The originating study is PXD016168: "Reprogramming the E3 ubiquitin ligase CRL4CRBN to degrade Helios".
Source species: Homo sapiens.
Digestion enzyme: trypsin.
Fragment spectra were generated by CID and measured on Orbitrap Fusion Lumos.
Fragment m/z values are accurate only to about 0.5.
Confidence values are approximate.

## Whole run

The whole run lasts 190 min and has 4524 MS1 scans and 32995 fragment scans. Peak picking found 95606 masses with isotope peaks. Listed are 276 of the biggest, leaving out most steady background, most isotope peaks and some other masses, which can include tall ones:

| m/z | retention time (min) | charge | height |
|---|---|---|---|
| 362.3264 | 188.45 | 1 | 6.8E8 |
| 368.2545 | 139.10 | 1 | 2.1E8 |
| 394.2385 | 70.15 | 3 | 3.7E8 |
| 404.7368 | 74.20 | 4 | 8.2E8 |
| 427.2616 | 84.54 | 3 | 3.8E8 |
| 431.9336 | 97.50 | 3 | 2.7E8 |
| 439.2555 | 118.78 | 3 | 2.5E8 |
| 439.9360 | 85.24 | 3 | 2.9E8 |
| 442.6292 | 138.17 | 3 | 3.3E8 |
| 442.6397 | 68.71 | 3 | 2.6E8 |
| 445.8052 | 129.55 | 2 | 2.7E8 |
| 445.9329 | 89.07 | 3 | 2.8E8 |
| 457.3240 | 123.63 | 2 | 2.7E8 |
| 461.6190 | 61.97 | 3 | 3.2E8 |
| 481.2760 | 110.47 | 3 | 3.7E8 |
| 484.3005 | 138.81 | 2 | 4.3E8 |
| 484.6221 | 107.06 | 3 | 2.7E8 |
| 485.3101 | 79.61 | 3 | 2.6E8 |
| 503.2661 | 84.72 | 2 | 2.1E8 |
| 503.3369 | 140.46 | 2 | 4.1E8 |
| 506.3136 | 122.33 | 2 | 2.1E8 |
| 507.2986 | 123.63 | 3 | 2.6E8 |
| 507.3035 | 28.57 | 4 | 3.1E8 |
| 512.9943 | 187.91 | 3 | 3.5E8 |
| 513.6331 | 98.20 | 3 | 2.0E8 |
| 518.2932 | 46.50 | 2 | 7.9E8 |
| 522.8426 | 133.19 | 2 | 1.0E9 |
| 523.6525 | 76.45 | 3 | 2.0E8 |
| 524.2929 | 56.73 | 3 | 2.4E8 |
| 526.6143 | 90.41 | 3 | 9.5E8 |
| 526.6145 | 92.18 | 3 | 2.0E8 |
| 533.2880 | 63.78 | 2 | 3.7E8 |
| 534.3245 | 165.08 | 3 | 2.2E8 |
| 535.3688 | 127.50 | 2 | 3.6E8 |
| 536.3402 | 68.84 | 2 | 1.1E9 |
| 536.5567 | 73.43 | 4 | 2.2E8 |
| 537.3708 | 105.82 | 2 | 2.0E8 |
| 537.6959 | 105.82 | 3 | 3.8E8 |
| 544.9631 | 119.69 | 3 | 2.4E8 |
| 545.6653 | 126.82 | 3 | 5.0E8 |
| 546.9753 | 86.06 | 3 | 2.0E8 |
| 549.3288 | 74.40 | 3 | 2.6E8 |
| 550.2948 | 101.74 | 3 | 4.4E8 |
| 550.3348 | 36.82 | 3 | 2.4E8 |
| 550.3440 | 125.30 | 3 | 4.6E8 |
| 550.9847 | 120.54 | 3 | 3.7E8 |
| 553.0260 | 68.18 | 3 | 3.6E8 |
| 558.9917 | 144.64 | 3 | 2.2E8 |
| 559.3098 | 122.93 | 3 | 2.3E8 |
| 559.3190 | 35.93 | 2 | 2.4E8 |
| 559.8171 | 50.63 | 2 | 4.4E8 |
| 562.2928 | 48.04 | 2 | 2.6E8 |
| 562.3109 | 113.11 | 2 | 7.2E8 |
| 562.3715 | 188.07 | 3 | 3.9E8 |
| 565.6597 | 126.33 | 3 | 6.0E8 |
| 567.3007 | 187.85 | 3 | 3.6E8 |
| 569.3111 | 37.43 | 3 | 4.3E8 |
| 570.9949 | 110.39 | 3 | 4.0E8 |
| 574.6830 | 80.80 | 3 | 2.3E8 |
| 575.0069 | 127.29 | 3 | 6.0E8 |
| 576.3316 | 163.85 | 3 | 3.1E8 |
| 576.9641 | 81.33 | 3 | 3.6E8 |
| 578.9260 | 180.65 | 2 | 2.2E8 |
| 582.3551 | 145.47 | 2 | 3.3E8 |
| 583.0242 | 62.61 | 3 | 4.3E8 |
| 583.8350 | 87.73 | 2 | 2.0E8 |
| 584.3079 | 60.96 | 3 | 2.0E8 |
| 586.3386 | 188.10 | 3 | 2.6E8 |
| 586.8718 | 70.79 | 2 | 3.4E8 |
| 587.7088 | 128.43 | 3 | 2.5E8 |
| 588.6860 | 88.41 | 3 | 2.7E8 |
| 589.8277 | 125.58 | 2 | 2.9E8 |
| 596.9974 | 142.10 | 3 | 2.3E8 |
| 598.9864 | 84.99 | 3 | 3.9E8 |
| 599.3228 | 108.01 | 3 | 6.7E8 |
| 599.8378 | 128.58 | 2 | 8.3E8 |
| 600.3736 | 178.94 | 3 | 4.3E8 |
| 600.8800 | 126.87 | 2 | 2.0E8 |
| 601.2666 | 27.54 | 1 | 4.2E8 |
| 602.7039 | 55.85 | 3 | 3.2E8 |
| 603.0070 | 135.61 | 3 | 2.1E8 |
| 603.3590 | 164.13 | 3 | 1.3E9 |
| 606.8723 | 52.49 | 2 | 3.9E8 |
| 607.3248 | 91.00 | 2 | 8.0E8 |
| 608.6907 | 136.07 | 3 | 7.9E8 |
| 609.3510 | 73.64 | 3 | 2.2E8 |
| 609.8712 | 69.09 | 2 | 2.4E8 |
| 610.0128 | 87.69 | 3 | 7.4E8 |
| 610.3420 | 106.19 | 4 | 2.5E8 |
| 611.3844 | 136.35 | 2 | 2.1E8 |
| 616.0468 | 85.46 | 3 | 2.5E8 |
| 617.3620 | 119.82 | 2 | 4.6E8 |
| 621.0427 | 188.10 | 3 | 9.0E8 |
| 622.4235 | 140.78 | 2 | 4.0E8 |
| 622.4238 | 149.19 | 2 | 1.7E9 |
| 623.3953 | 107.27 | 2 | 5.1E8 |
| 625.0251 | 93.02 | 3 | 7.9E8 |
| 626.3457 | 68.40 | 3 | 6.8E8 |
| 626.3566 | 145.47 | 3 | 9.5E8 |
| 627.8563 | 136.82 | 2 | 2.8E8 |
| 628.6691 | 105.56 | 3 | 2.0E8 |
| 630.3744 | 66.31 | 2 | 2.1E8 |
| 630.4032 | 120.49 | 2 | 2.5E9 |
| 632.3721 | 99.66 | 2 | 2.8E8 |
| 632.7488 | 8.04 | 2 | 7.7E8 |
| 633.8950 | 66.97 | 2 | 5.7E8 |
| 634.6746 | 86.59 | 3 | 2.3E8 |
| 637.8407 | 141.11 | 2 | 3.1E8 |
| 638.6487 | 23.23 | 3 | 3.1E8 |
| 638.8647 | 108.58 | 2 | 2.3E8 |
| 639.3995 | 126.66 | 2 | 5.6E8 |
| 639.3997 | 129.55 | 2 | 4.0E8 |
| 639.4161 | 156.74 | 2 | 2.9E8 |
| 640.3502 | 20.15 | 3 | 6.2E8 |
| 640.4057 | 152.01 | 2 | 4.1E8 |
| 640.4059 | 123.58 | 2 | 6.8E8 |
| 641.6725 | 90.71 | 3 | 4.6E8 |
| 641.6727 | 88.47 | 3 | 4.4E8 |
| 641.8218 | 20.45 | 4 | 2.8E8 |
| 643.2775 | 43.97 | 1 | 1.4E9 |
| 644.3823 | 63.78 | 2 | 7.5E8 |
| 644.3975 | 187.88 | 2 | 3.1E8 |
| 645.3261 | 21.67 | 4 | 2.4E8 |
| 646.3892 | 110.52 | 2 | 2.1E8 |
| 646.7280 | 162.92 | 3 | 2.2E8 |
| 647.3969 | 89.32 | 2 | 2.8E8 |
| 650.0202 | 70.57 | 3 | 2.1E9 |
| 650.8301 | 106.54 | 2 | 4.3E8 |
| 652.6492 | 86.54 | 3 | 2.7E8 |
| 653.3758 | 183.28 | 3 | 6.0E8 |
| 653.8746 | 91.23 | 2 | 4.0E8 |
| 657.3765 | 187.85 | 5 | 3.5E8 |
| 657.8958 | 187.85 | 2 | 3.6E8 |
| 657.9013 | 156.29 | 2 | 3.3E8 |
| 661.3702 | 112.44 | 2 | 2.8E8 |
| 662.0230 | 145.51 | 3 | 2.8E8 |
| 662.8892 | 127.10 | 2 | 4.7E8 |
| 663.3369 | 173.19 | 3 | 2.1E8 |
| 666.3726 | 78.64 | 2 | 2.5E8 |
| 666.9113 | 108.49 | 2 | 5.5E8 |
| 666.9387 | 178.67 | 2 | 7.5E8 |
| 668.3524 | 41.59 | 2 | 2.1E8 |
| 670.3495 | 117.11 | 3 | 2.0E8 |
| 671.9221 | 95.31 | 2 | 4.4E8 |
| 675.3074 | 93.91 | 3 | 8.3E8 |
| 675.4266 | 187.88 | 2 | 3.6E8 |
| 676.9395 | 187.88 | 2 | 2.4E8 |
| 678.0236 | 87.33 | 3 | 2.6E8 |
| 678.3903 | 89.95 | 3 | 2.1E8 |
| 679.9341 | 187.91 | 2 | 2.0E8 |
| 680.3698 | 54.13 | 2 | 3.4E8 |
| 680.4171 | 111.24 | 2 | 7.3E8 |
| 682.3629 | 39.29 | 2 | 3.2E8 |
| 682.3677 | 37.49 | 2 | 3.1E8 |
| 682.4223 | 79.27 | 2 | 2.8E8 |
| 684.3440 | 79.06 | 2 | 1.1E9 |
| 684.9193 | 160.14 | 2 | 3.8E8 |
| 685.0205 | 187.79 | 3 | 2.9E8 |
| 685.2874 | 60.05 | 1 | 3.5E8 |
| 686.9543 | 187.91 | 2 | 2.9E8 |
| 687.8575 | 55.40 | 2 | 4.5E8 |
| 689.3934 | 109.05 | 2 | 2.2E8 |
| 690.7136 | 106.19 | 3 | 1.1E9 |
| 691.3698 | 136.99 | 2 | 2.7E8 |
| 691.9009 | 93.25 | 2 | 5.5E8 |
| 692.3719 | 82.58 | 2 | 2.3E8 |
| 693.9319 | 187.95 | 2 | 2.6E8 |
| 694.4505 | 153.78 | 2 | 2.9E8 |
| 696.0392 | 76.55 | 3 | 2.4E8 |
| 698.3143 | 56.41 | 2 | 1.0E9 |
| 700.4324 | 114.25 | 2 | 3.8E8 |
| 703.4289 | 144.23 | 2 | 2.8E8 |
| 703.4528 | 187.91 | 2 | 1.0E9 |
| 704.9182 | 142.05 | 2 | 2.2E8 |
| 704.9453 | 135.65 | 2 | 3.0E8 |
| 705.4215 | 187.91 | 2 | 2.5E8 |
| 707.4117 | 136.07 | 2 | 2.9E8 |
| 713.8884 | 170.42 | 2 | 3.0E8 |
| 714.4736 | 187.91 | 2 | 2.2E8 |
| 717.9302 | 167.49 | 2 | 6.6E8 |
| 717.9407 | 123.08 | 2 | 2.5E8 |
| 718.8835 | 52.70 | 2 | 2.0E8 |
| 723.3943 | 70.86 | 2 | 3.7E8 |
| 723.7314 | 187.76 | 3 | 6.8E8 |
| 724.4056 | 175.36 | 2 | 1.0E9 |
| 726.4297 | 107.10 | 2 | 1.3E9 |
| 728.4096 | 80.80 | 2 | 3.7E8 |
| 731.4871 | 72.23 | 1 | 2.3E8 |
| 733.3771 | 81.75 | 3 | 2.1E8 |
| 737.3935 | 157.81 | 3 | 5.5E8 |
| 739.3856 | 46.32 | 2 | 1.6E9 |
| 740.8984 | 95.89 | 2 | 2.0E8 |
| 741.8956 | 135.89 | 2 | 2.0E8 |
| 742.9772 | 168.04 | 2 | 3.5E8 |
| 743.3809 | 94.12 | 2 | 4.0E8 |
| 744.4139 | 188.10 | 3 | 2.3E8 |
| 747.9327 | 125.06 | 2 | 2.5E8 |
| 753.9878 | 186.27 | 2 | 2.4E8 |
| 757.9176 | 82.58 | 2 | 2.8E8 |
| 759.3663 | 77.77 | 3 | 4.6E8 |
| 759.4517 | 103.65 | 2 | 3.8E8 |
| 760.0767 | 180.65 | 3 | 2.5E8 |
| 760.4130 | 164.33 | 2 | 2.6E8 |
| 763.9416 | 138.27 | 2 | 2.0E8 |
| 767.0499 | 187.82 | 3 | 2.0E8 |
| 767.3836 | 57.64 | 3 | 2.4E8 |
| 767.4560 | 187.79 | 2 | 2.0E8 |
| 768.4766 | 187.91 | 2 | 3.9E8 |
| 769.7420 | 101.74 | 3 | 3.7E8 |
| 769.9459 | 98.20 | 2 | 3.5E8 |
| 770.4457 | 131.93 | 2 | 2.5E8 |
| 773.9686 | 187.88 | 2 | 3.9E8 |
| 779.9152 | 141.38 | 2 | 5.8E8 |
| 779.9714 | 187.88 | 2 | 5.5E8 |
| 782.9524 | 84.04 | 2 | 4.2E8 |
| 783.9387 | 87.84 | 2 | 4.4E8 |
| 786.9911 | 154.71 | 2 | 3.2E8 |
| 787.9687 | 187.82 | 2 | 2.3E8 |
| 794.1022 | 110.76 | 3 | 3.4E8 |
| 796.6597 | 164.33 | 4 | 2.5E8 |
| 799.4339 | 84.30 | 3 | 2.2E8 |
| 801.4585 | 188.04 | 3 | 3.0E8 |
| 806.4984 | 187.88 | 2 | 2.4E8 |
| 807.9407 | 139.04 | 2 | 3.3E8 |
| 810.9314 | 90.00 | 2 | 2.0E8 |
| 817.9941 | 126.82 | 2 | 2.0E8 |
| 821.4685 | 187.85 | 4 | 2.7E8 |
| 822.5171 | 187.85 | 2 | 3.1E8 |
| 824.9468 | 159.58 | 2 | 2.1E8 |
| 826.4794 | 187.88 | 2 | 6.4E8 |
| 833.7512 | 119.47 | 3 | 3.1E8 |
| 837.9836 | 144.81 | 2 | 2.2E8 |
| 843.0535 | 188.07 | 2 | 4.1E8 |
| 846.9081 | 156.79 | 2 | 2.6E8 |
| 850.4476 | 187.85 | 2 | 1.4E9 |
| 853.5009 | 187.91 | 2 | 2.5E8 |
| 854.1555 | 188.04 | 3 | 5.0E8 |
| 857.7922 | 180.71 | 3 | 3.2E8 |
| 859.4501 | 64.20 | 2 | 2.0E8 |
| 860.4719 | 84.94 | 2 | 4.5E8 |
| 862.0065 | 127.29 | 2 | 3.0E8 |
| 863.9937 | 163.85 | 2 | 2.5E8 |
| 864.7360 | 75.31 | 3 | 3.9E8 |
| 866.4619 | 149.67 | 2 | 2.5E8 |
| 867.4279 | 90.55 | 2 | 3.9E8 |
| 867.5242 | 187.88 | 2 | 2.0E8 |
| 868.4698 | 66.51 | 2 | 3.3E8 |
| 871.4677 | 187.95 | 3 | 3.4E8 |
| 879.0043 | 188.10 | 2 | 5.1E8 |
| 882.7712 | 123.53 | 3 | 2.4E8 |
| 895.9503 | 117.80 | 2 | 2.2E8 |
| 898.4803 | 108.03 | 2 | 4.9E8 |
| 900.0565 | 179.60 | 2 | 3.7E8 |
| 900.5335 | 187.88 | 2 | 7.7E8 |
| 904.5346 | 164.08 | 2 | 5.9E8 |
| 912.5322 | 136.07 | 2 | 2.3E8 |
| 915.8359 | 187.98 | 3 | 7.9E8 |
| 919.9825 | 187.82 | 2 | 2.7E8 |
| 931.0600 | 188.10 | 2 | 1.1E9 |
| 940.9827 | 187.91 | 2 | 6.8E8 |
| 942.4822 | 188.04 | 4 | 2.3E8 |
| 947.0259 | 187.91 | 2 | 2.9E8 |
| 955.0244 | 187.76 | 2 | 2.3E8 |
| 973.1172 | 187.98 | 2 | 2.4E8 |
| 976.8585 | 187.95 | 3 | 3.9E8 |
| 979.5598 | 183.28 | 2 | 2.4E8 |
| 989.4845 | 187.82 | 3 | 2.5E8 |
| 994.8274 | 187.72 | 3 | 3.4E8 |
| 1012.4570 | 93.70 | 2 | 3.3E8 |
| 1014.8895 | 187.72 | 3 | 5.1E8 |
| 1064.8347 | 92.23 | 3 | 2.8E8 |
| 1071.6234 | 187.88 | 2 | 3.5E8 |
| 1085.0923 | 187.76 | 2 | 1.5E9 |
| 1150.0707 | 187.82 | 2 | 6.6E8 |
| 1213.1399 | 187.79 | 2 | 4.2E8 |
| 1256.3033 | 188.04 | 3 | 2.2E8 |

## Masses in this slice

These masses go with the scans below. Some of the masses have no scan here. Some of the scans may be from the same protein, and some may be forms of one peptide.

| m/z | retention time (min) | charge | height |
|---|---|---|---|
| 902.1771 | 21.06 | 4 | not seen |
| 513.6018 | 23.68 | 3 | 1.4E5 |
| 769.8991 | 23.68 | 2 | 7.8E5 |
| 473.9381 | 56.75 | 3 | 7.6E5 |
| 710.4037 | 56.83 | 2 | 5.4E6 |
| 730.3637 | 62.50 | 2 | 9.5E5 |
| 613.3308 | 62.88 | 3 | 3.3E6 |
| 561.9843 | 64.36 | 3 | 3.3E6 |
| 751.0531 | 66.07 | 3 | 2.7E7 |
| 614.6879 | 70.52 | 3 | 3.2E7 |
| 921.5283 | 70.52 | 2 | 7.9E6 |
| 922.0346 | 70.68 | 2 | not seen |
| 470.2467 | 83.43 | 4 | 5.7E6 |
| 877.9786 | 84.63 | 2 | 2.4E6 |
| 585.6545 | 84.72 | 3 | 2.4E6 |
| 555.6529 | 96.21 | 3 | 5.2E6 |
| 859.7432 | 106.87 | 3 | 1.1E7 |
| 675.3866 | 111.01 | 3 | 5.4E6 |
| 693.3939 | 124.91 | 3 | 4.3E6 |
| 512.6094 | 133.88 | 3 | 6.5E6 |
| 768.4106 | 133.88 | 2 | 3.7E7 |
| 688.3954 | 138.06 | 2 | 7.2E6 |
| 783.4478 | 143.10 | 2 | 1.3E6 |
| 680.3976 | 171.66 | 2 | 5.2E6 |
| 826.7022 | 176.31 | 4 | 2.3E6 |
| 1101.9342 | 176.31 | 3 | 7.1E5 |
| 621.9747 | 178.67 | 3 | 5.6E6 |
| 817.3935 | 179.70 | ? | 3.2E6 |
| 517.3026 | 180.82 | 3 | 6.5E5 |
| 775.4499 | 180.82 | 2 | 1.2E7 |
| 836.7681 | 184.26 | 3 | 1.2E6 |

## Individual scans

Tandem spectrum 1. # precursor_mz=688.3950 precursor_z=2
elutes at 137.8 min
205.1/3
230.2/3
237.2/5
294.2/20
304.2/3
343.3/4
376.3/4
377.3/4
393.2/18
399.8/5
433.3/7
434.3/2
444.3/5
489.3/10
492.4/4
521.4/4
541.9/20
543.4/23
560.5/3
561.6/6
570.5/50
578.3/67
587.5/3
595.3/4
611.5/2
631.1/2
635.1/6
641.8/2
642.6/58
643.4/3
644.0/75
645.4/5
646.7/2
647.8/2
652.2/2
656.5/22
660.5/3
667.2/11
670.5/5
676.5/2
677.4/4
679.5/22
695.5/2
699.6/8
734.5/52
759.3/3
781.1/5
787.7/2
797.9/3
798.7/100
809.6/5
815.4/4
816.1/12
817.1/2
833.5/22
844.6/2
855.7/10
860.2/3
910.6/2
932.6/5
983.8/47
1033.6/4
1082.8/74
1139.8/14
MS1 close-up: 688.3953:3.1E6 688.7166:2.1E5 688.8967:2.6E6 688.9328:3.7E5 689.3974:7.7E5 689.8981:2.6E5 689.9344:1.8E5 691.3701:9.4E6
Peptide: (tmt)-ITVVGVGQVGM(ox)A (99%)
Peak assignments: 798.7 -> b6, 1082.8 -> b9, 578.3 -> y6, 642.6 -> b4, 734.5 -> y8, 983.8 -> b8, 543.4 -> b3, 833.5 -> y9, 679.5 -> precursor-H2O++, 294.2 -> y3, 393.2 -> y4, 1139.8 -> b10, 855.7 -> b7, 699.6 -> b5, 932.6 -> y10, 444.3 -> b2, 237.2 -> y2, 1033.6 -> y11, 677.4 -> y7, 521.4 -> y5, 343.3 -> b1, 376.3 -> y4-NH3, 643.4 -> b4 iso1

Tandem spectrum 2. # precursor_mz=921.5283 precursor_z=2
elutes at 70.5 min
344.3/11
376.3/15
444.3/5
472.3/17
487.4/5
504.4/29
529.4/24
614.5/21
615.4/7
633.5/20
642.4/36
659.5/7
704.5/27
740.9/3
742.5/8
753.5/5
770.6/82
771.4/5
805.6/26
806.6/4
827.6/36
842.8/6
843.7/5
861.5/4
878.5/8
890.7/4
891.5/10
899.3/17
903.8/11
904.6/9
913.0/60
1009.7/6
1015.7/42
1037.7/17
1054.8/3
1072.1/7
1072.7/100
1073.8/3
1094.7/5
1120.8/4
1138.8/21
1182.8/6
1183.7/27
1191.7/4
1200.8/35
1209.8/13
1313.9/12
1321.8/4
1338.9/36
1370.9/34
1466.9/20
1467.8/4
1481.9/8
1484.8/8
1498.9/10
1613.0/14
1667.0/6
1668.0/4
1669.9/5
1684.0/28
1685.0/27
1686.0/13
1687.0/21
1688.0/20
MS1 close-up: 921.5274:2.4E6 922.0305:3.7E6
Peptide: (tmt)-NQGLQGPLTAEQK(tmt) (99%)
Peak assignments: 1072.7 -> y8, 770.6 -> b5, 913.0 -> precursor-H2O++, 1015.7 -> y7, 827.6 -> b6, 1338.9 -> b11, 642.4 -> b4, 1200.8 -> y9, 1370.9 -> y11, 504.4 -> y2, 704.5 -> y4, 1183.7 -> y9-NH3, 805.6 -> y5, 529.4 -> b3, 1138.8 -> b9, 614.5 -> a4, 1466.9 -> b12, 633.5 -> y3, 1037.7 -> b8, 472.3 -> b2, 376.3 -> y1, 1209.8 -> b10, 1313.9 -> y10, 344.3 -> b1, 1498.9 -> y12, 1481.9 -> y12-NH3, 742.5 -> a5, 1009.7 -> a8, 1182.8 -> y9-H2O, 444.3 -> a2, 487.4 -> y2-NH3, 753.5 -> b5-NH3, 771.4 -> b5 iso1, 1191.7 -> b10-H2O, 1467.8 -> b12 iso1, 1321.8 -> b11-NH3, 1120.8 -> b9-H2O, 806.6 -> y5 iso1, 1073.8 -> y8 iso1, 1054.8 -> y8-H2O

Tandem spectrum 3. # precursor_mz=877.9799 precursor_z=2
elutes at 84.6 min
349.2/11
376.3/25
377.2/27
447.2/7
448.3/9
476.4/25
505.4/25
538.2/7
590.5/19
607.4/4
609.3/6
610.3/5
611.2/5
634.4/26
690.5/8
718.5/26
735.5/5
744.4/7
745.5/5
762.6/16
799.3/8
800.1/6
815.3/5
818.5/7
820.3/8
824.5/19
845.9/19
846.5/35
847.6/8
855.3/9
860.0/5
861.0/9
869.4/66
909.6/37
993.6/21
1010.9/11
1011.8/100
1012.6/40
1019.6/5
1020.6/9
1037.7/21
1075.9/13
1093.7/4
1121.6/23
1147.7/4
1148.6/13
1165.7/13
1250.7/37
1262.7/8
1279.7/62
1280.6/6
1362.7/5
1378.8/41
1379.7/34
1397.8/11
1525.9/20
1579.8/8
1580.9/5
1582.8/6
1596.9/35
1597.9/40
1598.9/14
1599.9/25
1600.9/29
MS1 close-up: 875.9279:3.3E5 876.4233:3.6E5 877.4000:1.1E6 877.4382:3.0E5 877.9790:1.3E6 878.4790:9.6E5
Peptide: (tmt)-FVNQQFQEEK(tmt) (99%)
Peak assignments: 869.4 -> precursor-H2O++, 1279.7 -> y8, 1378.8 -> y9, 1250.7 -> b8, 909.6 -> y5, 846.5 -> b5, 377.2 -> b1, 634.4 -> y3, 718.5 -> b4, 505.4 -> y2, 476.4 -> b2, 376.3 -> y1, 1121.6 -> b7, 993.6 -> b6, 1037.7 -> y6, 590.5 -> b3, 762.6 -> y4, 1165.7 -> y7, 1148.6 -> y7-NH3, 349.2 -> a1, 448.3 -> a2, 1020.6 -> y6-NH3, 1262.7 -> y8-NH3, 690.5 -> a4, 847.6 -> b5 iso1, 818.5 -> a5, 744.4 -> y4-H2O, 1280.6 -> y8 iso1, 1019.6 -> y6-H2O, 1362.7 -> b9-NH3, 1147.7 -> y7-H2O, 1093.7 -> a7

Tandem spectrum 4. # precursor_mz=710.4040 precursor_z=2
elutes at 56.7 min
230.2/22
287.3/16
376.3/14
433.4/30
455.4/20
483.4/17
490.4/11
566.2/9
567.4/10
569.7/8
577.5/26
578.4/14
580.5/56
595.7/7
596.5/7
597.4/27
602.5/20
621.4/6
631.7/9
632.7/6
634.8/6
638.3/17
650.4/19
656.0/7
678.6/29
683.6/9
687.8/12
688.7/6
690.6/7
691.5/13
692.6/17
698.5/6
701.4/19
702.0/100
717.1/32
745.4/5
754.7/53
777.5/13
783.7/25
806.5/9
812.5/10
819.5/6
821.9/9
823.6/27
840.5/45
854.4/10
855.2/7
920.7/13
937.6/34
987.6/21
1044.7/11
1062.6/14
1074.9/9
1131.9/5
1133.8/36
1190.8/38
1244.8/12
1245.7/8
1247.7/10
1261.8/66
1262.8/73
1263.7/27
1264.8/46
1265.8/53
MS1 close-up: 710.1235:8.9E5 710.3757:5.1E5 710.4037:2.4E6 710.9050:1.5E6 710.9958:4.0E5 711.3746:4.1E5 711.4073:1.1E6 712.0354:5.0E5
Peptide: (tmt)-GPVNNEFGK(tmt) (99%)
Peak assignments: 580.5 -> y3, 840.5 -> b6, 1133.8 -> y8, 937.6 -> y6, 433.4 -> y2, 823.6 -> y5, 597.4 -> b4, 987.6 -> b7, 455.4 -> a3, 701.4 -> precursor-H2O++, 483.4 -> b3, 287.3 -> b1, 376.3 -> y1, 691.5 -> y4-H2O, 1044.7 -> b8, 567.4 -> y8++, 812.5 -> a6, 806.5 -> y5-NH3

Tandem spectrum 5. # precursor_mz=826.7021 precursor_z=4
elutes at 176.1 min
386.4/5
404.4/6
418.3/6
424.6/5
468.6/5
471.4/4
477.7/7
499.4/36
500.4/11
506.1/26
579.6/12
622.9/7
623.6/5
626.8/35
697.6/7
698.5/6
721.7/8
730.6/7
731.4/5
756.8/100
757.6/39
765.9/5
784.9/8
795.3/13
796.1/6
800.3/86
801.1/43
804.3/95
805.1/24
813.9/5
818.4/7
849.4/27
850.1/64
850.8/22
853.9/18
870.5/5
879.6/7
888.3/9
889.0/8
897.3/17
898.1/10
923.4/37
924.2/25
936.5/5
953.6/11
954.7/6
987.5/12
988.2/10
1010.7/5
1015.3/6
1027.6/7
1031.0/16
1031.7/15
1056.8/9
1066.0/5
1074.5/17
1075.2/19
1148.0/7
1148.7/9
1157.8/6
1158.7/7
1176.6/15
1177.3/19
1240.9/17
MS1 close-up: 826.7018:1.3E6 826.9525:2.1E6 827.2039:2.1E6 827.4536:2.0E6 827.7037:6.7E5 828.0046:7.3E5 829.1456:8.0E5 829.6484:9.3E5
Peptide: (tmt)-VGLPTQQGFSSQFVSPYPPPLPQRPPPR (99%)
Peak assignments: 756.8 -> y13++, 800.3 -> y14++, 923.4 -> y16++, 499.4 -> b3, 626.8 -> y11++, 849.4 -> y15++, 506.1 -> b8++, 853.9 -> b14++, 897.3 -> b15++, 1074.5 -> y19++, 1031.0 -> y18++, 1176.6 -> y21++, 987.5 -> y17++, 500.4 -> b3 iso1, 953.6 -> b7, 697.6 -> b5, 1157.8 -> b9, 954.7 -> b7 iso1, 1010.7 -> b8, 386.4 -> b2, 471.4 -> a3

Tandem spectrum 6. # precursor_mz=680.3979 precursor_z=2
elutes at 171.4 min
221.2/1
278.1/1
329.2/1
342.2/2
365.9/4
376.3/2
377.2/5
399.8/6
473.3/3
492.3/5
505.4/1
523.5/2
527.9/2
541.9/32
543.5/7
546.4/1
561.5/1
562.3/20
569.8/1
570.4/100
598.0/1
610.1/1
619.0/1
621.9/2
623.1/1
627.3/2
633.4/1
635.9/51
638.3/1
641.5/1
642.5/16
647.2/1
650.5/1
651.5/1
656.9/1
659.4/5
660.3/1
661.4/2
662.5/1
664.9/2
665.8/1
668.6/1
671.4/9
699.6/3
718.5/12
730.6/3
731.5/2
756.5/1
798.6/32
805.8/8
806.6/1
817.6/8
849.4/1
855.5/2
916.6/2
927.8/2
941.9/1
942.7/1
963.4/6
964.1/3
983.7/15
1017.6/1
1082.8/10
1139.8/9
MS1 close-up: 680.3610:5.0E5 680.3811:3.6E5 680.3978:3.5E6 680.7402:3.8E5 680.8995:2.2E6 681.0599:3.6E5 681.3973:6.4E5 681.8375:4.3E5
Relative to scan 1, the neutral mass is about 15.99 Da lighter. The peaks in common include scan 1's b3, b4, b5, b6, b8, b9 and b10. Shifted by that mass: that scan's y4 to 377.2, y6 to 562.3, y8 to 718.5, y9 to 817.6.
Peptide: (tmt)-ITVVGVGQVGMA (99%)
Peak assignments: 798.6 -> b6, 562.3 -> y6, 642.5 -> b4, 983.7 -> b8, 718.5 -> y8, 1082.8 -> b9, 1139.8 -> b10, 671.4 -> precursor-H2O++, 817.6 -> y9, 543.5 -> b3, 377.2 -> y4, 699.6 -> b5

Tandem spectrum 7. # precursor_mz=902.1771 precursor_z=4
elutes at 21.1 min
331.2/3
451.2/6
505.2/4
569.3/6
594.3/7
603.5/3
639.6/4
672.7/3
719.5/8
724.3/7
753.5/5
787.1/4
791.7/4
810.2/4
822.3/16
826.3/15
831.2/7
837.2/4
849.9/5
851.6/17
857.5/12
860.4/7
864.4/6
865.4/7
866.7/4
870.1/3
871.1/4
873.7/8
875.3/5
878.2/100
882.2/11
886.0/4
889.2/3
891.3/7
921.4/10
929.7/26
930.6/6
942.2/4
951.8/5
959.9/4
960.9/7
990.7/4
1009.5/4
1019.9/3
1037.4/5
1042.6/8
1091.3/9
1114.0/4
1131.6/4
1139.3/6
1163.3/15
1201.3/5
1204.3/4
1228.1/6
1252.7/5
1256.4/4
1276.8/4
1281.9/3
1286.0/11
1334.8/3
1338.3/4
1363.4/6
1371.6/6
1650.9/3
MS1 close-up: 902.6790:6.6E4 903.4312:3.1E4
Peptide: no reliable match

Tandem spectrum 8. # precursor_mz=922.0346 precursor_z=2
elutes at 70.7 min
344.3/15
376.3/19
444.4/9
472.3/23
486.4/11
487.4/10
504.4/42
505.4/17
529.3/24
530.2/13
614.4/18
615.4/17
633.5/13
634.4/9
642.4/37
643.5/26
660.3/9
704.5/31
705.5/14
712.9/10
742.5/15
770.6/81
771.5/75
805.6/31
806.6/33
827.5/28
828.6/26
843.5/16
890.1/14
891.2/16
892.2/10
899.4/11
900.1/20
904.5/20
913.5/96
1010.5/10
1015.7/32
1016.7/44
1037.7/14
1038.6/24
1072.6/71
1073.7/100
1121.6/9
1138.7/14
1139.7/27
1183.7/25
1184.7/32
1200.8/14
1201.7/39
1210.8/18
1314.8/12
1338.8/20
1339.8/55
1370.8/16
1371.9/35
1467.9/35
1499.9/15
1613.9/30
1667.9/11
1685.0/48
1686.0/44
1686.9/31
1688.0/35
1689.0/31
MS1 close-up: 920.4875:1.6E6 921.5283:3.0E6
Peptide: (tmt)-NQGLQGPLTAEQK(tmt) isolated at M+1 (60%) or (tmt)-NQGLQ(deam)GPLTAEQK(tmt) (40%)
Either deamidation, or the instrument picked a heavier isotope.
Peak assignments, assuming the first: 770.6 -> b5, 1072.6 -> y8, 504.4 -> y2, 642.4 -> b4, 1015.7 -> y7, 805.6 -> y5, 704.5 -> y4, 827.5 -> b6, 1183.7 -> y9-NH3, 529.3 -> b3, 472.3 -> b2, 1338.8 -> b11, 376.3 -> y1, 614.4 -> a4, 505.4 -> y2 iso1, 1370.8 -> y11, 742.5 -> a5, 344.3 -> b1, 1037.7 -> b8, 1200.8 -> y9, 1138.7 -> b9, 705.5 -> y4 iso1, 633.5 -> y3, 486.4 -> y2-H2O, 444.4 -> a2, 1121.6 -> b9-NH3

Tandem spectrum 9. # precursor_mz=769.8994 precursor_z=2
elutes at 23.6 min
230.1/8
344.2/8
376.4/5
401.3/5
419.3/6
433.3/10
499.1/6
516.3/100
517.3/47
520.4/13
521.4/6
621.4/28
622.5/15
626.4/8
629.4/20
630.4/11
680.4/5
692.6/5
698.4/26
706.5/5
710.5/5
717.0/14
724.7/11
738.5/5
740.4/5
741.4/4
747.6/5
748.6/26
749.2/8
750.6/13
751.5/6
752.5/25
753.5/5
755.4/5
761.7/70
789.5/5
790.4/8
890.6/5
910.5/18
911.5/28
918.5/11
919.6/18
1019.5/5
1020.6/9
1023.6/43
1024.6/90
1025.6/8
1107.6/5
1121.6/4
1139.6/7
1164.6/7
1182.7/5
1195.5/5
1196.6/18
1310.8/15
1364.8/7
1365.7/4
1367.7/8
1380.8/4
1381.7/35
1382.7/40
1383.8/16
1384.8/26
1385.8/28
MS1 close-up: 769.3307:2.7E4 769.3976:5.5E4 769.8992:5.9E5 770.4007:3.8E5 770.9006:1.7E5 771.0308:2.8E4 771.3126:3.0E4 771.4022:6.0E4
Peptide: (tmt)-NGDIC(cam)ETSGK(tmt) (99%)
Peak assignments: 516.3 -> b3, 1023.6 -> y7, 621.4 -> y4, 629.4 -> b4, 910.5 -> y6, 622.5 -> y4 iso1, 750.6 -> y5, 520.4 -> y3, 918.5 -> b6, 630.4 -> b4 iso1, 433.3 -> y2, 344.2 -> b1, 751.5 -> y5 iso1, 521.4 -> y3 iso1, 789.5 -> b5, 376.4 -> y1, 1195.5 -> y9, 401.3 -> b2, 1019.5 -> b7, 1121.6 -> y8-NH3

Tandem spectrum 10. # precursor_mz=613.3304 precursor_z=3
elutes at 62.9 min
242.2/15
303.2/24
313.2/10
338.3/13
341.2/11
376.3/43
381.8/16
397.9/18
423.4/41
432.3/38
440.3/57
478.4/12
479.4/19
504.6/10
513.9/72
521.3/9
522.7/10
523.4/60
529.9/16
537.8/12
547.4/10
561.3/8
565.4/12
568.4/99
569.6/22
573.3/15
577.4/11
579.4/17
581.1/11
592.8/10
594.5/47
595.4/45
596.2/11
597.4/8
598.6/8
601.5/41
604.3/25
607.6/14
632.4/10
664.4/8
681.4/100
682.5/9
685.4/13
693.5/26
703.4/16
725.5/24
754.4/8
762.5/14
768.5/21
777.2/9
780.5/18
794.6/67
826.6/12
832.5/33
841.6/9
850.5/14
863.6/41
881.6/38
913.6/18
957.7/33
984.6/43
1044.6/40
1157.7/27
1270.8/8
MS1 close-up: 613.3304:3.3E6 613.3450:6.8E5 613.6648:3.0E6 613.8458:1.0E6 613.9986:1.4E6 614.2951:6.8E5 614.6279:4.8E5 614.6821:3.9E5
Peptide: (tmt)-TFSQSTYLIQHQR (99%)
Peak assignments: 681.4 -> y5, 568.4 -> y4, 513.9 -> b7-H2O++, 794.6 -> y6, 440.3 -> y3, 863.6 -> b6-H2O, 1044.6 -> b7, 432.3 -> b6-H2O++, 881.6 -> b6, 832.5 -> b12++, 957.7 -> y7, 1157.7 -> b8, 693.5 -> b4, 303.2 -> y2, 768.5 -> b11++, 479.4 -> y7++, 780.5 -> b5, 397.9 -> y6++, 579.4 -> b8++, 529.9 -> y8++, 573.3 -> y9++, 762.5 -> b5-H2O, 607.6 -> precursor-H2O+++, 478.4 -> b2, 565.4 -> b3, 547.4 -> b3-H2O, 682.5 -> y5 iso1, 1270.8 -> b9, 664.4 -> y5-NH3, 754.4 -> y12++

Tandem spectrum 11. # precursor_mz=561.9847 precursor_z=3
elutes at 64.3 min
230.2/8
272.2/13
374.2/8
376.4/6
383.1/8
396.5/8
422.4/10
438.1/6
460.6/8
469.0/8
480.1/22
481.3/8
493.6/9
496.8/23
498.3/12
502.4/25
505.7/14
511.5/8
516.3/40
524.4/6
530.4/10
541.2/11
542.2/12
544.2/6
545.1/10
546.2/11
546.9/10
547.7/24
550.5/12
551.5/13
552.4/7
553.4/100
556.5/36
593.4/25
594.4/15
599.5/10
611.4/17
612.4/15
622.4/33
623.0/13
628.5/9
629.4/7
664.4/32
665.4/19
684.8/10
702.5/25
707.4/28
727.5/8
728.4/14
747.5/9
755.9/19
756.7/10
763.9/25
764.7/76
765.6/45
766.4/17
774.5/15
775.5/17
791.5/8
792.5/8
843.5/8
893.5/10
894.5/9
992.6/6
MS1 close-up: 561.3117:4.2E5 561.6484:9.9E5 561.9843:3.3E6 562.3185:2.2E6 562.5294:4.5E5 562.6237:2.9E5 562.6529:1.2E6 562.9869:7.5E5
Peptide: (tmt)-SYIATQYSLRPR (99%)
Peak assignments: 556.5 -> precursor-H2O+++, 664.4 -> b4, 593.4 -> b3, 480.1 -> b2, 755.9 -> b11++, 611.4 -> y5-NH3, 272.2 -> y2, 541.2 -> y4, 893.5 -> b6, 684.8 -> y11++, 747.5 -> b5-H2O, 628.5 -> y5, 460.6 -> y7++, 791.5 -> y6, 481.3 -> b2 iso1, 524.4 -> y4-NH3

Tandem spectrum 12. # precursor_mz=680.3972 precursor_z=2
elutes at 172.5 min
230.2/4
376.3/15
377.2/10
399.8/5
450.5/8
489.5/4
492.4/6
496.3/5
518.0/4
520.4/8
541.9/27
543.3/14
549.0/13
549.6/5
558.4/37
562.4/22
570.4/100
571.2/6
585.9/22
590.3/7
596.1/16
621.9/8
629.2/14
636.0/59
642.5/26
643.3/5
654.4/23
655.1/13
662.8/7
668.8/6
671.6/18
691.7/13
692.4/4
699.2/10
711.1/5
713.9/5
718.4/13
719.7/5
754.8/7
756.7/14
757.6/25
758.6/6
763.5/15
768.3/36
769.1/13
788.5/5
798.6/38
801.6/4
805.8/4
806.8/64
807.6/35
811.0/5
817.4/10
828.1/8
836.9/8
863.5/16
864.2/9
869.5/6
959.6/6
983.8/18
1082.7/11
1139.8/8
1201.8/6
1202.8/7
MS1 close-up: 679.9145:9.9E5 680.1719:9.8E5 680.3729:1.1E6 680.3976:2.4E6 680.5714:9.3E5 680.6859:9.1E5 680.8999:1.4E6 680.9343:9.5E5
The same precursor as scan 6. Shared peaks include scan 6's b6, b8, b9, b10, y4, y6, y8 and y9.
Peptide: (tmt)-ITVVGVGQVGMA (99%)
Peak assignments: 798.6 -> b6, 642.5 -> b4, 562.4 -> y6, 983.8 -> b8, 543.3 -> b3, 718.4 -> y8, 1082.7 -> b9, 377.2 -> y4, 817.4 -> y9, 1139.8 -> b10, 643.3 -> b4 iso1

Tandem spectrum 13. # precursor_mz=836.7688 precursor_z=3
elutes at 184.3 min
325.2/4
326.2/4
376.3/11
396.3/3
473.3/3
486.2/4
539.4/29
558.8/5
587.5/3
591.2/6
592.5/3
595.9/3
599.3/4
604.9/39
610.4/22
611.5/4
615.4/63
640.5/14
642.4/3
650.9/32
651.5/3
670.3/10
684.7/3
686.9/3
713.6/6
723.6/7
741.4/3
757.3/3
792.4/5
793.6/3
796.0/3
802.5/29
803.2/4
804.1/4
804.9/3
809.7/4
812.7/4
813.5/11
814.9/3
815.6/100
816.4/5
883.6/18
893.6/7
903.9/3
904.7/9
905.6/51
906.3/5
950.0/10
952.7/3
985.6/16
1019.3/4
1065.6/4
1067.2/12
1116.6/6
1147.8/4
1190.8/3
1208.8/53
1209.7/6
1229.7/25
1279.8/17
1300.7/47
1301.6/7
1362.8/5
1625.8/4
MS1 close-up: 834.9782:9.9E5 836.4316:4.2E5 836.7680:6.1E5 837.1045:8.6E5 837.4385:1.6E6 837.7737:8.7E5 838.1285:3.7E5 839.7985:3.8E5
Peptide: (tmt)-SEEGC(cam)IPNIAPDIC(cam)IAYK(tmt) (99%)
Peak assignments: 615.4 -> b9++, 1208.8 -> y8, 905.6 -> b6, 1300.7 -> b10, 604.9 -> y8++, 650.9 -> b10++, 802.5 -> y12++, 539.4 -> y2, 1229.7 -> b9, 610.4 -> y3, 883.6 -> y5, 1279.8 -> y9, 985.6 -> b16++, 640.5 -> y9++, 1067.2 -> b17++, 376.3 -> y1, 813.5 -> b13++, 950.0 -> b15++, 1301.6 -> b10 iso1, 893.6 -> b14++, 723.6 -> y4, 1116.6 -> b8, 1209.7 -> y8 iso1, 792.4 -> b5, 611.5 -> y3 iso1, 1625.8 -> b13, 1190.8 -> y8-H2O

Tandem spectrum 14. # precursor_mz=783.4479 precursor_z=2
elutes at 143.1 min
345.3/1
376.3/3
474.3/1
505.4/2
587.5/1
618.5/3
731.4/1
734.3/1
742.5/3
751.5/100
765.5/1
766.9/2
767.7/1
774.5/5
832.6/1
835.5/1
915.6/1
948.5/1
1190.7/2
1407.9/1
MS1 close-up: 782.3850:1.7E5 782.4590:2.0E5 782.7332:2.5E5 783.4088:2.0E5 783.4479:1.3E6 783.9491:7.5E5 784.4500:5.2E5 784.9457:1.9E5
Peptide: (tmt)-DELM(ox)TILEK(tmt) (90%)
Peak assignments: 774.5 -> precursor-H2O++, 376.3 -> y1, 618.5 -> y3, 1190.7 -> b8, 505.4 -> y2, 948.5 -> b6, 474.3 -> b2, 835.5 -> b5, 345.3 -> b1

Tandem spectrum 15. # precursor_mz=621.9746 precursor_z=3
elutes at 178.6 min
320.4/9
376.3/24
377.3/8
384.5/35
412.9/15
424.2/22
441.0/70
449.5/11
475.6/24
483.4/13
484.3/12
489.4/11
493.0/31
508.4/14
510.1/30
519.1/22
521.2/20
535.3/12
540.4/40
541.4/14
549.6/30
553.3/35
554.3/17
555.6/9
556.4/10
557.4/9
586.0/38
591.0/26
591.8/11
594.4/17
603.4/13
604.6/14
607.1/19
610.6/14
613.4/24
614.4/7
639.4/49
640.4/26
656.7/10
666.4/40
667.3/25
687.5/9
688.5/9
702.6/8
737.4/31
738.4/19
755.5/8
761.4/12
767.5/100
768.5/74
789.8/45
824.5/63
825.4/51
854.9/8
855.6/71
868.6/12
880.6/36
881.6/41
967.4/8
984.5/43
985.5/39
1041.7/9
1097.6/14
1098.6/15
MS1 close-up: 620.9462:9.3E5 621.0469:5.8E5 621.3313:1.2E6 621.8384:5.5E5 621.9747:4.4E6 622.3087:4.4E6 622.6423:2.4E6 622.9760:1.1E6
Peptide: (tmt)-YFVQLC(cam)SALEHMH (99%)
Peak assignments: 767.5 -> b4, 824.5 -> y7, 639.4 -> b3, 789.8 -> b11++, 984.5 -> y8, 540.4 -> b2, 666.4 -> y5, 880.6 -> b5, 553.3 -> y4, 737.4 -> y6, 493.0 -> y8++, 549.6 -> y9++, 591.0 -> b8-H2O++, 640.4 -> b3 iso1, 613.4 -> y10++, 424.2 -> y3, 521.2 -> b6++, 738.4 -> y6 iso1, 554.3 -> y4 iso1, 412.9 -> y7++, 1097.6 -> y9, 541.4 -> b2 iso1, 535.3 -> y4-H2O, 656.7 -> b9++, 854.9 -> b12++, 967.4 -> y8-NH3

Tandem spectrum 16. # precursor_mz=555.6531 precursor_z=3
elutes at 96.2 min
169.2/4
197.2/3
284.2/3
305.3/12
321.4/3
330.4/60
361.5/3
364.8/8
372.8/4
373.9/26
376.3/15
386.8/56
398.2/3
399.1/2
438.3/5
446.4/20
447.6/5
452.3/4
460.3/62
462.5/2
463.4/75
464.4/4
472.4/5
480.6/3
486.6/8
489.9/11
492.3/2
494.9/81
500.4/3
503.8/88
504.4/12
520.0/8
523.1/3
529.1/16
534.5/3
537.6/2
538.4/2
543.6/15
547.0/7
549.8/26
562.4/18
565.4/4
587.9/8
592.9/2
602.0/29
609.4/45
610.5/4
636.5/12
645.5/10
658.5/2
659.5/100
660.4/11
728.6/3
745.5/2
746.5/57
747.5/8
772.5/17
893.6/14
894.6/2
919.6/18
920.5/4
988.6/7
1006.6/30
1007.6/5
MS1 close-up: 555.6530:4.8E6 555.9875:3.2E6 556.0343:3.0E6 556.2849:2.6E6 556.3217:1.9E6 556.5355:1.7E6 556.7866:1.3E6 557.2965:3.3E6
Peptide: (tmt)-IEHYFSPVSK(tmt) (99%)
Peak assignments: 659.5 -> y4, 503.8 -> b6++, 494.9 -> b6-H2O++, 463.4 -> y2, 460.3 -> b5++, 330.4 -> y4++, 746.5 -> y5, 386.8 -> b4++, 609.4 -> b3, 1006.6 -> b6, 602.0 -> b8++, 549.8 -> precursor-H2O+++, 373.9 -> y5++, 446.4 -> y2-NH3, 562.4 -> y3, 919.6 -> b5, 772.5 -> b4, 529.1 -> y7++, 376.3 -> y1, 543.6 -> b7-H2O++, 893.6 -> y6, 305.3 -> b3++, 636.5 -> b9-H2O++, 660.4 -> y4 iso1, 645.5 -> b9++, 747.5 -> y5 iso1, 520.0 -> y7-H2O++, 364.8 -> y5-H2O++, 988.6 -> b6-H2O, 1007.6 -> b6 iso1, 472.4 -> b2, 438.3 -> y6-H2O++, 610.5 -> b3 iso1, 464.4 -> y2 iso1, 920.5 -> b5 iso1, 728.6 -> y5-H2O, 894.6 -> y6 iso1

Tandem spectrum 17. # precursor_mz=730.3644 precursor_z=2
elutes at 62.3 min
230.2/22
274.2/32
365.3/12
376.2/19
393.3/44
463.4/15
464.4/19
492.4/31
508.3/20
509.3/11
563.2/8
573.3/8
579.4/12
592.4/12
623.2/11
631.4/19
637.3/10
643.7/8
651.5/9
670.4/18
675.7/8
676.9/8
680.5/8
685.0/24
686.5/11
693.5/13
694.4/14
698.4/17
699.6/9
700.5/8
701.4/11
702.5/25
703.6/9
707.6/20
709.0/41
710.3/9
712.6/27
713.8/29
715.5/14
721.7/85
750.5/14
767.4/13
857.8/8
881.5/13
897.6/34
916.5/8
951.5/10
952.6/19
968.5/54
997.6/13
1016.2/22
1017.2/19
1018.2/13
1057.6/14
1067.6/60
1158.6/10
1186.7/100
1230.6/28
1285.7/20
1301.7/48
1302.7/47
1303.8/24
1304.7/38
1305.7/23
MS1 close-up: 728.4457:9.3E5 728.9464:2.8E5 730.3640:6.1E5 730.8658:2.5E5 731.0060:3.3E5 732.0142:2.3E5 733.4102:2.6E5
Peptide: (tmt)-YVSNGFC(cam)EVR (99%)
Peak assignments: 1186.7 -> b8, 721.7 -> precursor-H2O++, 1067.6 -> y9, 968.5 -> y8, 393.3 -> b1, 897.6 -> b6, 274.2 -> y2, 492.4 -> b2, 1285.7 -> b9, 464.4 -> a2, 750.5 -> b5, 1057.6 -> b7, 693.5 -> b4, 881.5 -> y7, 767.4 -> y6, 579.4 -> b3, 365.3 -> a1, 951.5 -> y8-NH3, 1158.6 -> a8, 563.2 -> y4

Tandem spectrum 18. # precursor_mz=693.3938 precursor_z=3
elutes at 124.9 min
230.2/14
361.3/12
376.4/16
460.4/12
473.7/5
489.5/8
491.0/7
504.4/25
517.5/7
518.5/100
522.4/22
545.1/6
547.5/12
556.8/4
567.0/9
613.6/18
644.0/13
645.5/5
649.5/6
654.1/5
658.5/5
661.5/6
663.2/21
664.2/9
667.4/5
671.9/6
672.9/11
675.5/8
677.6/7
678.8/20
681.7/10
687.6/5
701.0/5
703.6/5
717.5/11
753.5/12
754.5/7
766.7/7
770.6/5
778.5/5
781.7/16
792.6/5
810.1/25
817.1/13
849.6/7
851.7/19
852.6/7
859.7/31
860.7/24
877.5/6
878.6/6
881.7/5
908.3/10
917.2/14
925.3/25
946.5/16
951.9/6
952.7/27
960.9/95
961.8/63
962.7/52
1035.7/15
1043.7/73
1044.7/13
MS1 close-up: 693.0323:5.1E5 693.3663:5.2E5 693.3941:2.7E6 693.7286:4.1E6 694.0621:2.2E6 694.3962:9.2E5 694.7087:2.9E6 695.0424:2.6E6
Peptide: (tmt)-MVSMK(tmt)PPGFQASLAR (99%)
Peak assignments: 518.5 -> b5++, 1043.7 -> y10, 859.7 -> y14++, 952.7 -> b14++, 810.1 -> y13++, 522.4 -> y10++, 851.7 -> b12-H2O++, 946.5 -> y9, 781.7 -> b10++, 1035.7 -> b5, 917.2 -> b13++, 1044.7 -> y10 iso1, 644.0 -> b8++, 817.1 -> b11++, 361.3 -> b1, 547.5 -> b3, 460.4 -> b2, 717.5 -> b9++, 908.3 -> b13-H2O++, 567.0 -> b6++, 517.5 -> y5, 766.7 -> y12++, 849.6 -> y8, 645.5 -> y6, 792.6 -> y7, 701.0 -> y11++

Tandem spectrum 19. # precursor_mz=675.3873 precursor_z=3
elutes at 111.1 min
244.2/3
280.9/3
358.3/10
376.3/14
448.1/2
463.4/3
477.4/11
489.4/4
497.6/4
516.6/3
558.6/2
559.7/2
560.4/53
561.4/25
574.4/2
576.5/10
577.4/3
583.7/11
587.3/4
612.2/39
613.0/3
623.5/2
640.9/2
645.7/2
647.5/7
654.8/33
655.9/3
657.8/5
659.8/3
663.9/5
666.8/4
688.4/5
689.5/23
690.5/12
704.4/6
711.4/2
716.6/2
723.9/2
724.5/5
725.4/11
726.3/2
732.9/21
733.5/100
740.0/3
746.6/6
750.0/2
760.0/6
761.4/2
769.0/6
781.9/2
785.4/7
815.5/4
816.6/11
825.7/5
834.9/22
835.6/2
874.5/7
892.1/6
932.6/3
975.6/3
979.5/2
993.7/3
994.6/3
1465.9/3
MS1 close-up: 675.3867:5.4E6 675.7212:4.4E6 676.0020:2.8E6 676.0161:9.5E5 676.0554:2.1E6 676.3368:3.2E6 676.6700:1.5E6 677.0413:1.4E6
Peptide: (tmt)-HVIDSIVGDGIEPSK(tmt) (99%)
Peak assignments: 560.4 -> y3, 612.2 -> b10++, 689.5 -> y4, 732.9 -> b12++, 376.3 -> y1, 690.5 -> y4 iso1, 583.7 -> b9++, 358.3 -> y1-H2O, 497.6 -> b7++, 516.6 -> y8++, 463.4 -> y2, 280.9 -> y3++, 993.7 -> b7

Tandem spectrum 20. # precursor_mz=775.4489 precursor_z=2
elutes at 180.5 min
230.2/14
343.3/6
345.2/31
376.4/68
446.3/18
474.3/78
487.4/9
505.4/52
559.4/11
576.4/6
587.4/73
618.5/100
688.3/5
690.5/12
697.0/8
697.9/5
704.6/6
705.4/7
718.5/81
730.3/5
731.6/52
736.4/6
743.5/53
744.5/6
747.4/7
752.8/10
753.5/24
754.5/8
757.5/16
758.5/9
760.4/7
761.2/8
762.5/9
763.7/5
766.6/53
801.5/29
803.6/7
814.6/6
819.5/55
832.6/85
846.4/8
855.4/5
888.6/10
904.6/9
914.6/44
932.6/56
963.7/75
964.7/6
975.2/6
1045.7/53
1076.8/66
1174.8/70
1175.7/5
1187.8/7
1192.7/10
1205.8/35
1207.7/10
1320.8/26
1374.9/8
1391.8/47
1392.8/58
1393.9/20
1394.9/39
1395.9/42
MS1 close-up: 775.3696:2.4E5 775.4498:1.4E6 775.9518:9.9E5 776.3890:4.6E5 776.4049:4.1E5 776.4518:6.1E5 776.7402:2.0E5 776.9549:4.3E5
Against scan 14, this peptide measures about 16.00 Da lighter. The peaks in common include that scan's b1, b2, y1, y2 and y3. Shifted by that mass: scan 14's b5 to 819.5, b6 to 932.6, b8 to 1174.8.
Peptide: (tmt)-DELMTILEK(tmt) (99%)
Peak assignments: 618.5 -> y3, 832.6 -> y5, 718.5 -> b4, 474.3 -> b2, 963.7 -> y6, 587.4 -> b3, 1174.8 -> b8, 376.4 -> y1, 1076.8 -> y7, 932.6 -> b6, 819.5 -> b5, 1045.7 -> b7, 766.6 -> precursor-H2O++, 505.4 -> y2, 731.6 -> y4, 914.6 -> b6-H2O, 1205.8 -> y8, 345.2 -> b1, 801.5 -> b5-H2O, 446.3 -> a2, 690.5 -> a4, 559.4 -> a3, 487.4 -> y2-H2O, 904.6 -> a6, 1187.8 -> y8-H2O, 814.6 -> y5-H2O, 964.7 -> y6 iso1, 1175.7 -> b8 iso1

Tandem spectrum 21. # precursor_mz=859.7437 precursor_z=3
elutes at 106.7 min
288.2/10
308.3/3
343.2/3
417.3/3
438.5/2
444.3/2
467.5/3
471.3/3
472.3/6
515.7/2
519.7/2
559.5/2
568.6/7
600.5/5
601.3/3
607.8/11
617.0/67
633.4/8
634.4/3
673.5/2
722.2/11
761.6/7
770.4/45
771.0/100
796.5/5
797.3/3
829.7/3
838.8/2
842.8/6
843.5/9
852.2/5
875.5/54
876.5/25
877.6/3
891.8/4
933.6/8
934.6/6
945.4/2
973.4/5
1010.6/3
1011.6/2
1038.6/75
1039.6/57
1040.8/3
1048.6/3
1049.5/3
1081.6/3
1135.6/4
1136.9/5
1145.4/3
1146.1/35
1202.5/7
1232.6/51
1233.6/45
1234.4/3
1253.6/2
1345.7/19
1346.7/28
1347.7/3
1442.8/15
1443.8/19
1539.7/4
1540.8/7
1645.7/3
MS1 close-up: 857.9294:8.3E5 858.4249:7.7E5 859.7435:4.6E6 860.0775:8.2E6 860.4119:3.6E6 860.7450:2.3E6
Peptide: (tmt)-IEQC(cam)DYPPLPSDHYSEELR (99%)
Peak assignments: 1038.6 -> b6, 617.0 -> y10++, 1039.6 -> b6 iso1, 875.5 -> b5, 1232.6 -> y10 or b8, 770.4 -> y13++, 876.5 -> b5 iso1, 1345.7 -> y11 or b9, 1442.8 -> y12 or b10, 607.8 -> y10-H2O++, 722.2 -> y12++ or b10++, 288.2 -> y2, 933.6 -> y7, 633.4 -> y5, 472.3 -> b2, 934.6 -> y7 iso1, 852.2 -> y14++, 796.5 -> y6, 600.5 -> b3, 1539.7 -> y13, 1010.6 -> a6, 797.3 -> y6 iso1, 417.3 -> y3, 343.2 -> b1, 1048.6 -> y8, 634.4 -> y5 iso1, 444.3 -> a2

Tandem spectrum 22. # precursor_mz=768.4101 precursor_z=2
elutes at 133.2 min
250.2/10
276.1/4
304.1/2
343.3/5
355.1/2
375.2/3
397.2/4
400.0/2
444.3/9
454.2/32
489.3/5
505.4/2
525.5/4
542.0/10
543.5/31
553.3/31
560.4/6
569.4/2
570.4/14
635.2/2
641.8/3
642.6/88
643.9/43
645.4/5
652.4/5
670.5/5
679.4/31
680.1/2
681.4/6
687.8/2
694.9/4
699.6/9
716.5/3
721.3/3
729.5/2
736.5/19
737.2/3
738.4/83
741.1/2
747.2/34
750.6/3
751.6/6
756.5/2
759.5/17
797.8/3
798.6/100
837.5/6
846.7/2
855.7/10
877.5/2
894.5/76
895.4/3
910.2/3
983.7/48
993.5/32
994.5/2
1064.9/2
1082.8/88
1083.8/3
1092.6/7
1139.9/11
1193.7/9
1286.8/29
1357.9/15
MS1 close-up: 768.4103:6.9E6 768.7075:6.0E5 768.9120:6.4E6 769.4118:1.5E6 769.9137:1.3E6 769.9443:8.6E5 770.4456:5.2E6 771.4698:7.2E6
Against scan 1, the neutral mass is about 160.03 Da heavier. Recurring here: scan 1's b3, b4, b5, b6, b7, b8, b9 and b10. Moved by the same mass: scan 1's y2 to 397.2 (y3 here), y3 to 454.2 (y4 here), y4 to 553.3 (y5 here), y5 to 681.4 (y6 here), y6 to 738.4 (y7 here).
Peptide: (tmt)-ITVVGVGQVGM(ox)AC(cam) (99%)
Peak assignments: 798.6 -> b6, 642.6 -> b4, 1082.8 -> b9, 738.4 -> y7, 894.5 -> y9, 983.7 -> b8, 454.2 -> y4, 993.5 -> y10, 553.3 -> y5, 543.5 -> b3, 1286.8 -> b11, 759.5 -> precursor-H2O++, 1357.9 -> b12, 1139.9 -> b10, 855.7 -> b7, 250.2 -> y2, 699.6 -> b5, 444.3 -> b2, 1193.7 -> y12, 1092.6 -> y11, 837.5 -> y8, 681.4 -> y6, 343.3 -> b1, 397.2 -> y3, 525.5 -> b3-H2O, 895.4 -> y9 iso1, 1083.8 -> b9 iso1, 721.3 -> y7-NH3, 994.5 -> y10 iso1, 877.5 -> y9-NH3

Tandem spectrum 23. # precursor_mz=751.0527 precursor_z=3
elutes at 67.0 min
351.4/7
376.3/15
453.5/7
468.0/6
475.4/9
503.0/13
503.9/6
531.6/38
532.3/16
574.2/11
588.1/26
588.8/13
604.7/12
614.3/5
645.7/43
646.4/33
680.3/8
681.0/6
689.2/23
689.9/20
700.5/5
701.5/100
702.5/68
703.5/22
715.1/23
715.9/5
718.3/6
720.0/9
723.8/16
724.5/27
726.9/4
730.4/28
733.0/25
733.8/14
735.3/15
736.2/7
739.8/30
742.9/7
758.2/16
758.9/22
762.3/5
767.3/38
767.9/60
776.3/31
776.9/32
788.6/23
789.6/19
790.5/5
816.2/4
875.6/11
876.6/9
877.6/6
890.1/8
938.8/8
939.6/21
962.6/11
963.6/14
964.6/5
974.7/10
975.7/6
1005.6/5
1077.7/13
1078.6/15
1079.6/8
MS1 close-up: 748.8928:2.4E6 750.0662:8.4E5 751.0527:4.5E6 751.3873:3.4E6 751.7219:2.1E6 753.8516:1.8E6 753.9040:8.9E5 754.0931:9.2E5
Peptide: unknown

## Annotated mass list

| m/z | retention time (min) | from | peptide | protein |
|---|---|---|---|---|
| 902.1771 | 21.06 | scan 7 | unknown | - |
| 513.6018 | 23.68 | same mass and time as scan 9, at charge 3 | (tmt)-NGDIC(cam)ETSGK(tmt) | SMN1 |
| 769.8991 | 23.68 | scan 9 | (tmt)-NGDIC(cam)ETSGK(tmt) | SMN1 |
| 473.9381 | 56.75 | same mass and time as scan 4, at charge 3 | (tmt)-GPVNNEFGK(tmt) | ZNF184 |
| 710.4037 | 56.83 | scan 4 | (tmt)-GPVNNEFGK(tmt) | ZNF184 |
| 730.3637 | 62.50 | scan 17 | (tmt)-YVSNGFC(cam)EVR | N4BP2L2 |
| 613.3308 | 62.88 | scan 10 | (tmt)-TFSQSTYLIQHQR | ZNF184 |
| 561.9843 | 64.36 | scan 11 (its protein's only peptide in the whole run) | (tmt)-SYIATQYSLRPR | LBR (rests on one peptide) |
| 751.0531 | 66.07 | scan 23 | unknown | - |
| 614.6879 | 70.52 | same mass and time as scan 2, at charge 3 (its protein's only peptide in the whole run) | (tmt)-NQGLQGPLTAEQK(tmt) | CWC25 (rests on one peptide) |
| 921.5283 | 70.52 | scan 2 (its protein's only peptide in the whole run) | (tmt)-NQGLQGPLTAEQK(tmt) | CWC25 (rests on one peptide) |
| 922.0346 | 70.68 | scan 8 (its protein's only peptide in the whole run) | (tmt)-NQGLQGPLTAEQK(tmt) isolated at M+1 (uncertain) | CWC25 (rests on one peptide) |
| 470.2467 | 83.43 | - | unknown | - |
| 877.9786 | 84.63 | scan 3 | (tmt)-FVNQQFQEEK(tmt) | N4BP2L2 |
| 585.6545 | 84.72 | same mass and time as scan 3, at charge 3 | (tmt)-FVNQQFQEEK(tmt) | N4BP2L2 |
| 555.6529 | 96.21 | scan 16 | (tmt)-IEHYFSPVSK(tmt) | FAM111A |
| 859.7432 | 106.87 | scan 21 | (tmt)-IEQC(cam)DYPPLPSDHYSEELR | NEK7 |
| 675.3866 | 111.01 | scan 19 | (tmt)-HVIDSIVGDGIEPSK(tmt) | FAM111A |
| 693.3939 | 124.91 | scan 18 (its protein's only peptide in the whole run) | (tmt)-MVSMK(tmt)PPGFQASLAR | AKNA (rests on one peptide) |
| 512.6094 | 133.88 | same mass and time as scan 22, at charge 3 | (tmt)-ITVVGVGQVGM(ox)AC(cam) | LDHB |
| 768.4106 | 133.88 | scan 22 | (tmt)-ITVVGVGQVGM(ox)AC(cam) | LDHB |
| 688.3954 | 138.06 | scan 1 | (tmt)-ITVVGVGQVGM(ox)A | LDHB |
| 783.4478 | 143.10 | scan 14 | (tmt)-DELM(ox)TILEK(tmt) | ORC3 |
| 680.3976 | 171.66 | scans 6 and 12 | (tmt)-ITVVGVGQVGMA | LDHB |
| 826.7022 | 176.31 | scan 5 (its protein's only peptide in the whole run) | (tmt)-VGLPTQQGFSSQFVSPYPPPLPQRPPPR | VPS37B (rests on one peptide) |
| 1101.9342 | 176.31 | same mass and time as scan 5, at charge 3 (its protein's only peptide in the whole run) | (tmt)-VGLPTQQGFSSQFVSPYPPPLPQRPPPR | VPS37B (rests on one peptide) |
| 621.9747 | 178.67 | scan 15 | (tmt)-YFVQLC(cam)SALEHMH | NEK7 |
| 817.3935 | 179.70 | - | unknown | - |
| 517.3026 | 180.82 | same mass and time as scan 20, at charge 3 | (tmt)-DELMTILEK(tmt) | ORC3 |
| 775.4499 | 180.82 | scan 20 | (tmt)-DELMTILEK(tmt) | ORC3 |
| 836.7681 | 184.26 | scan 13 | (tmt)-SEEGC(cam)IPNIAPDIC(cam)IAYK(tmt) | ORC3 |

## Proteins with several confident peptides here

- Scans 1, 6, 12 and 22: 2 peptides of L-lactate dehydrogenase B chain (LDHB, P07195). These scans cover residues 24-36 of its 334 residues.
- Scans 3 and 17: 2 peptides of NEDD4-binding protein 2-like 2 (N4BP2L2, Q92802). These scans cover residues 360-369 and 387-396 of its 583 residues.
- Scans 4 and 10: 2 peptides of Zinc finger protein 184 (ZNF184, Q99676). These scans cover residues 177-185 and 706-718 of its 751 residues.
- Scans 13, 14 and 20: 2 peptides of Origin recognition complex subunit 3 (ORC3, Q9UBD5). These scans cover residues 466-474 and 617-634 of its 711 residues.
- Scans 15 and 21: 2 peptides of Serine/threonine-protein kinase Nek7 (NEK7, Q8TDX7). These scans cover residues 141-153 and 250-268 of its 302 residues.
- Scans 16 and 19: 2 peptides of Serine protease FAM111A (FAM111A, Q96PZ2). These scans cover residues 21-30 and 385-399 of its 611 residues.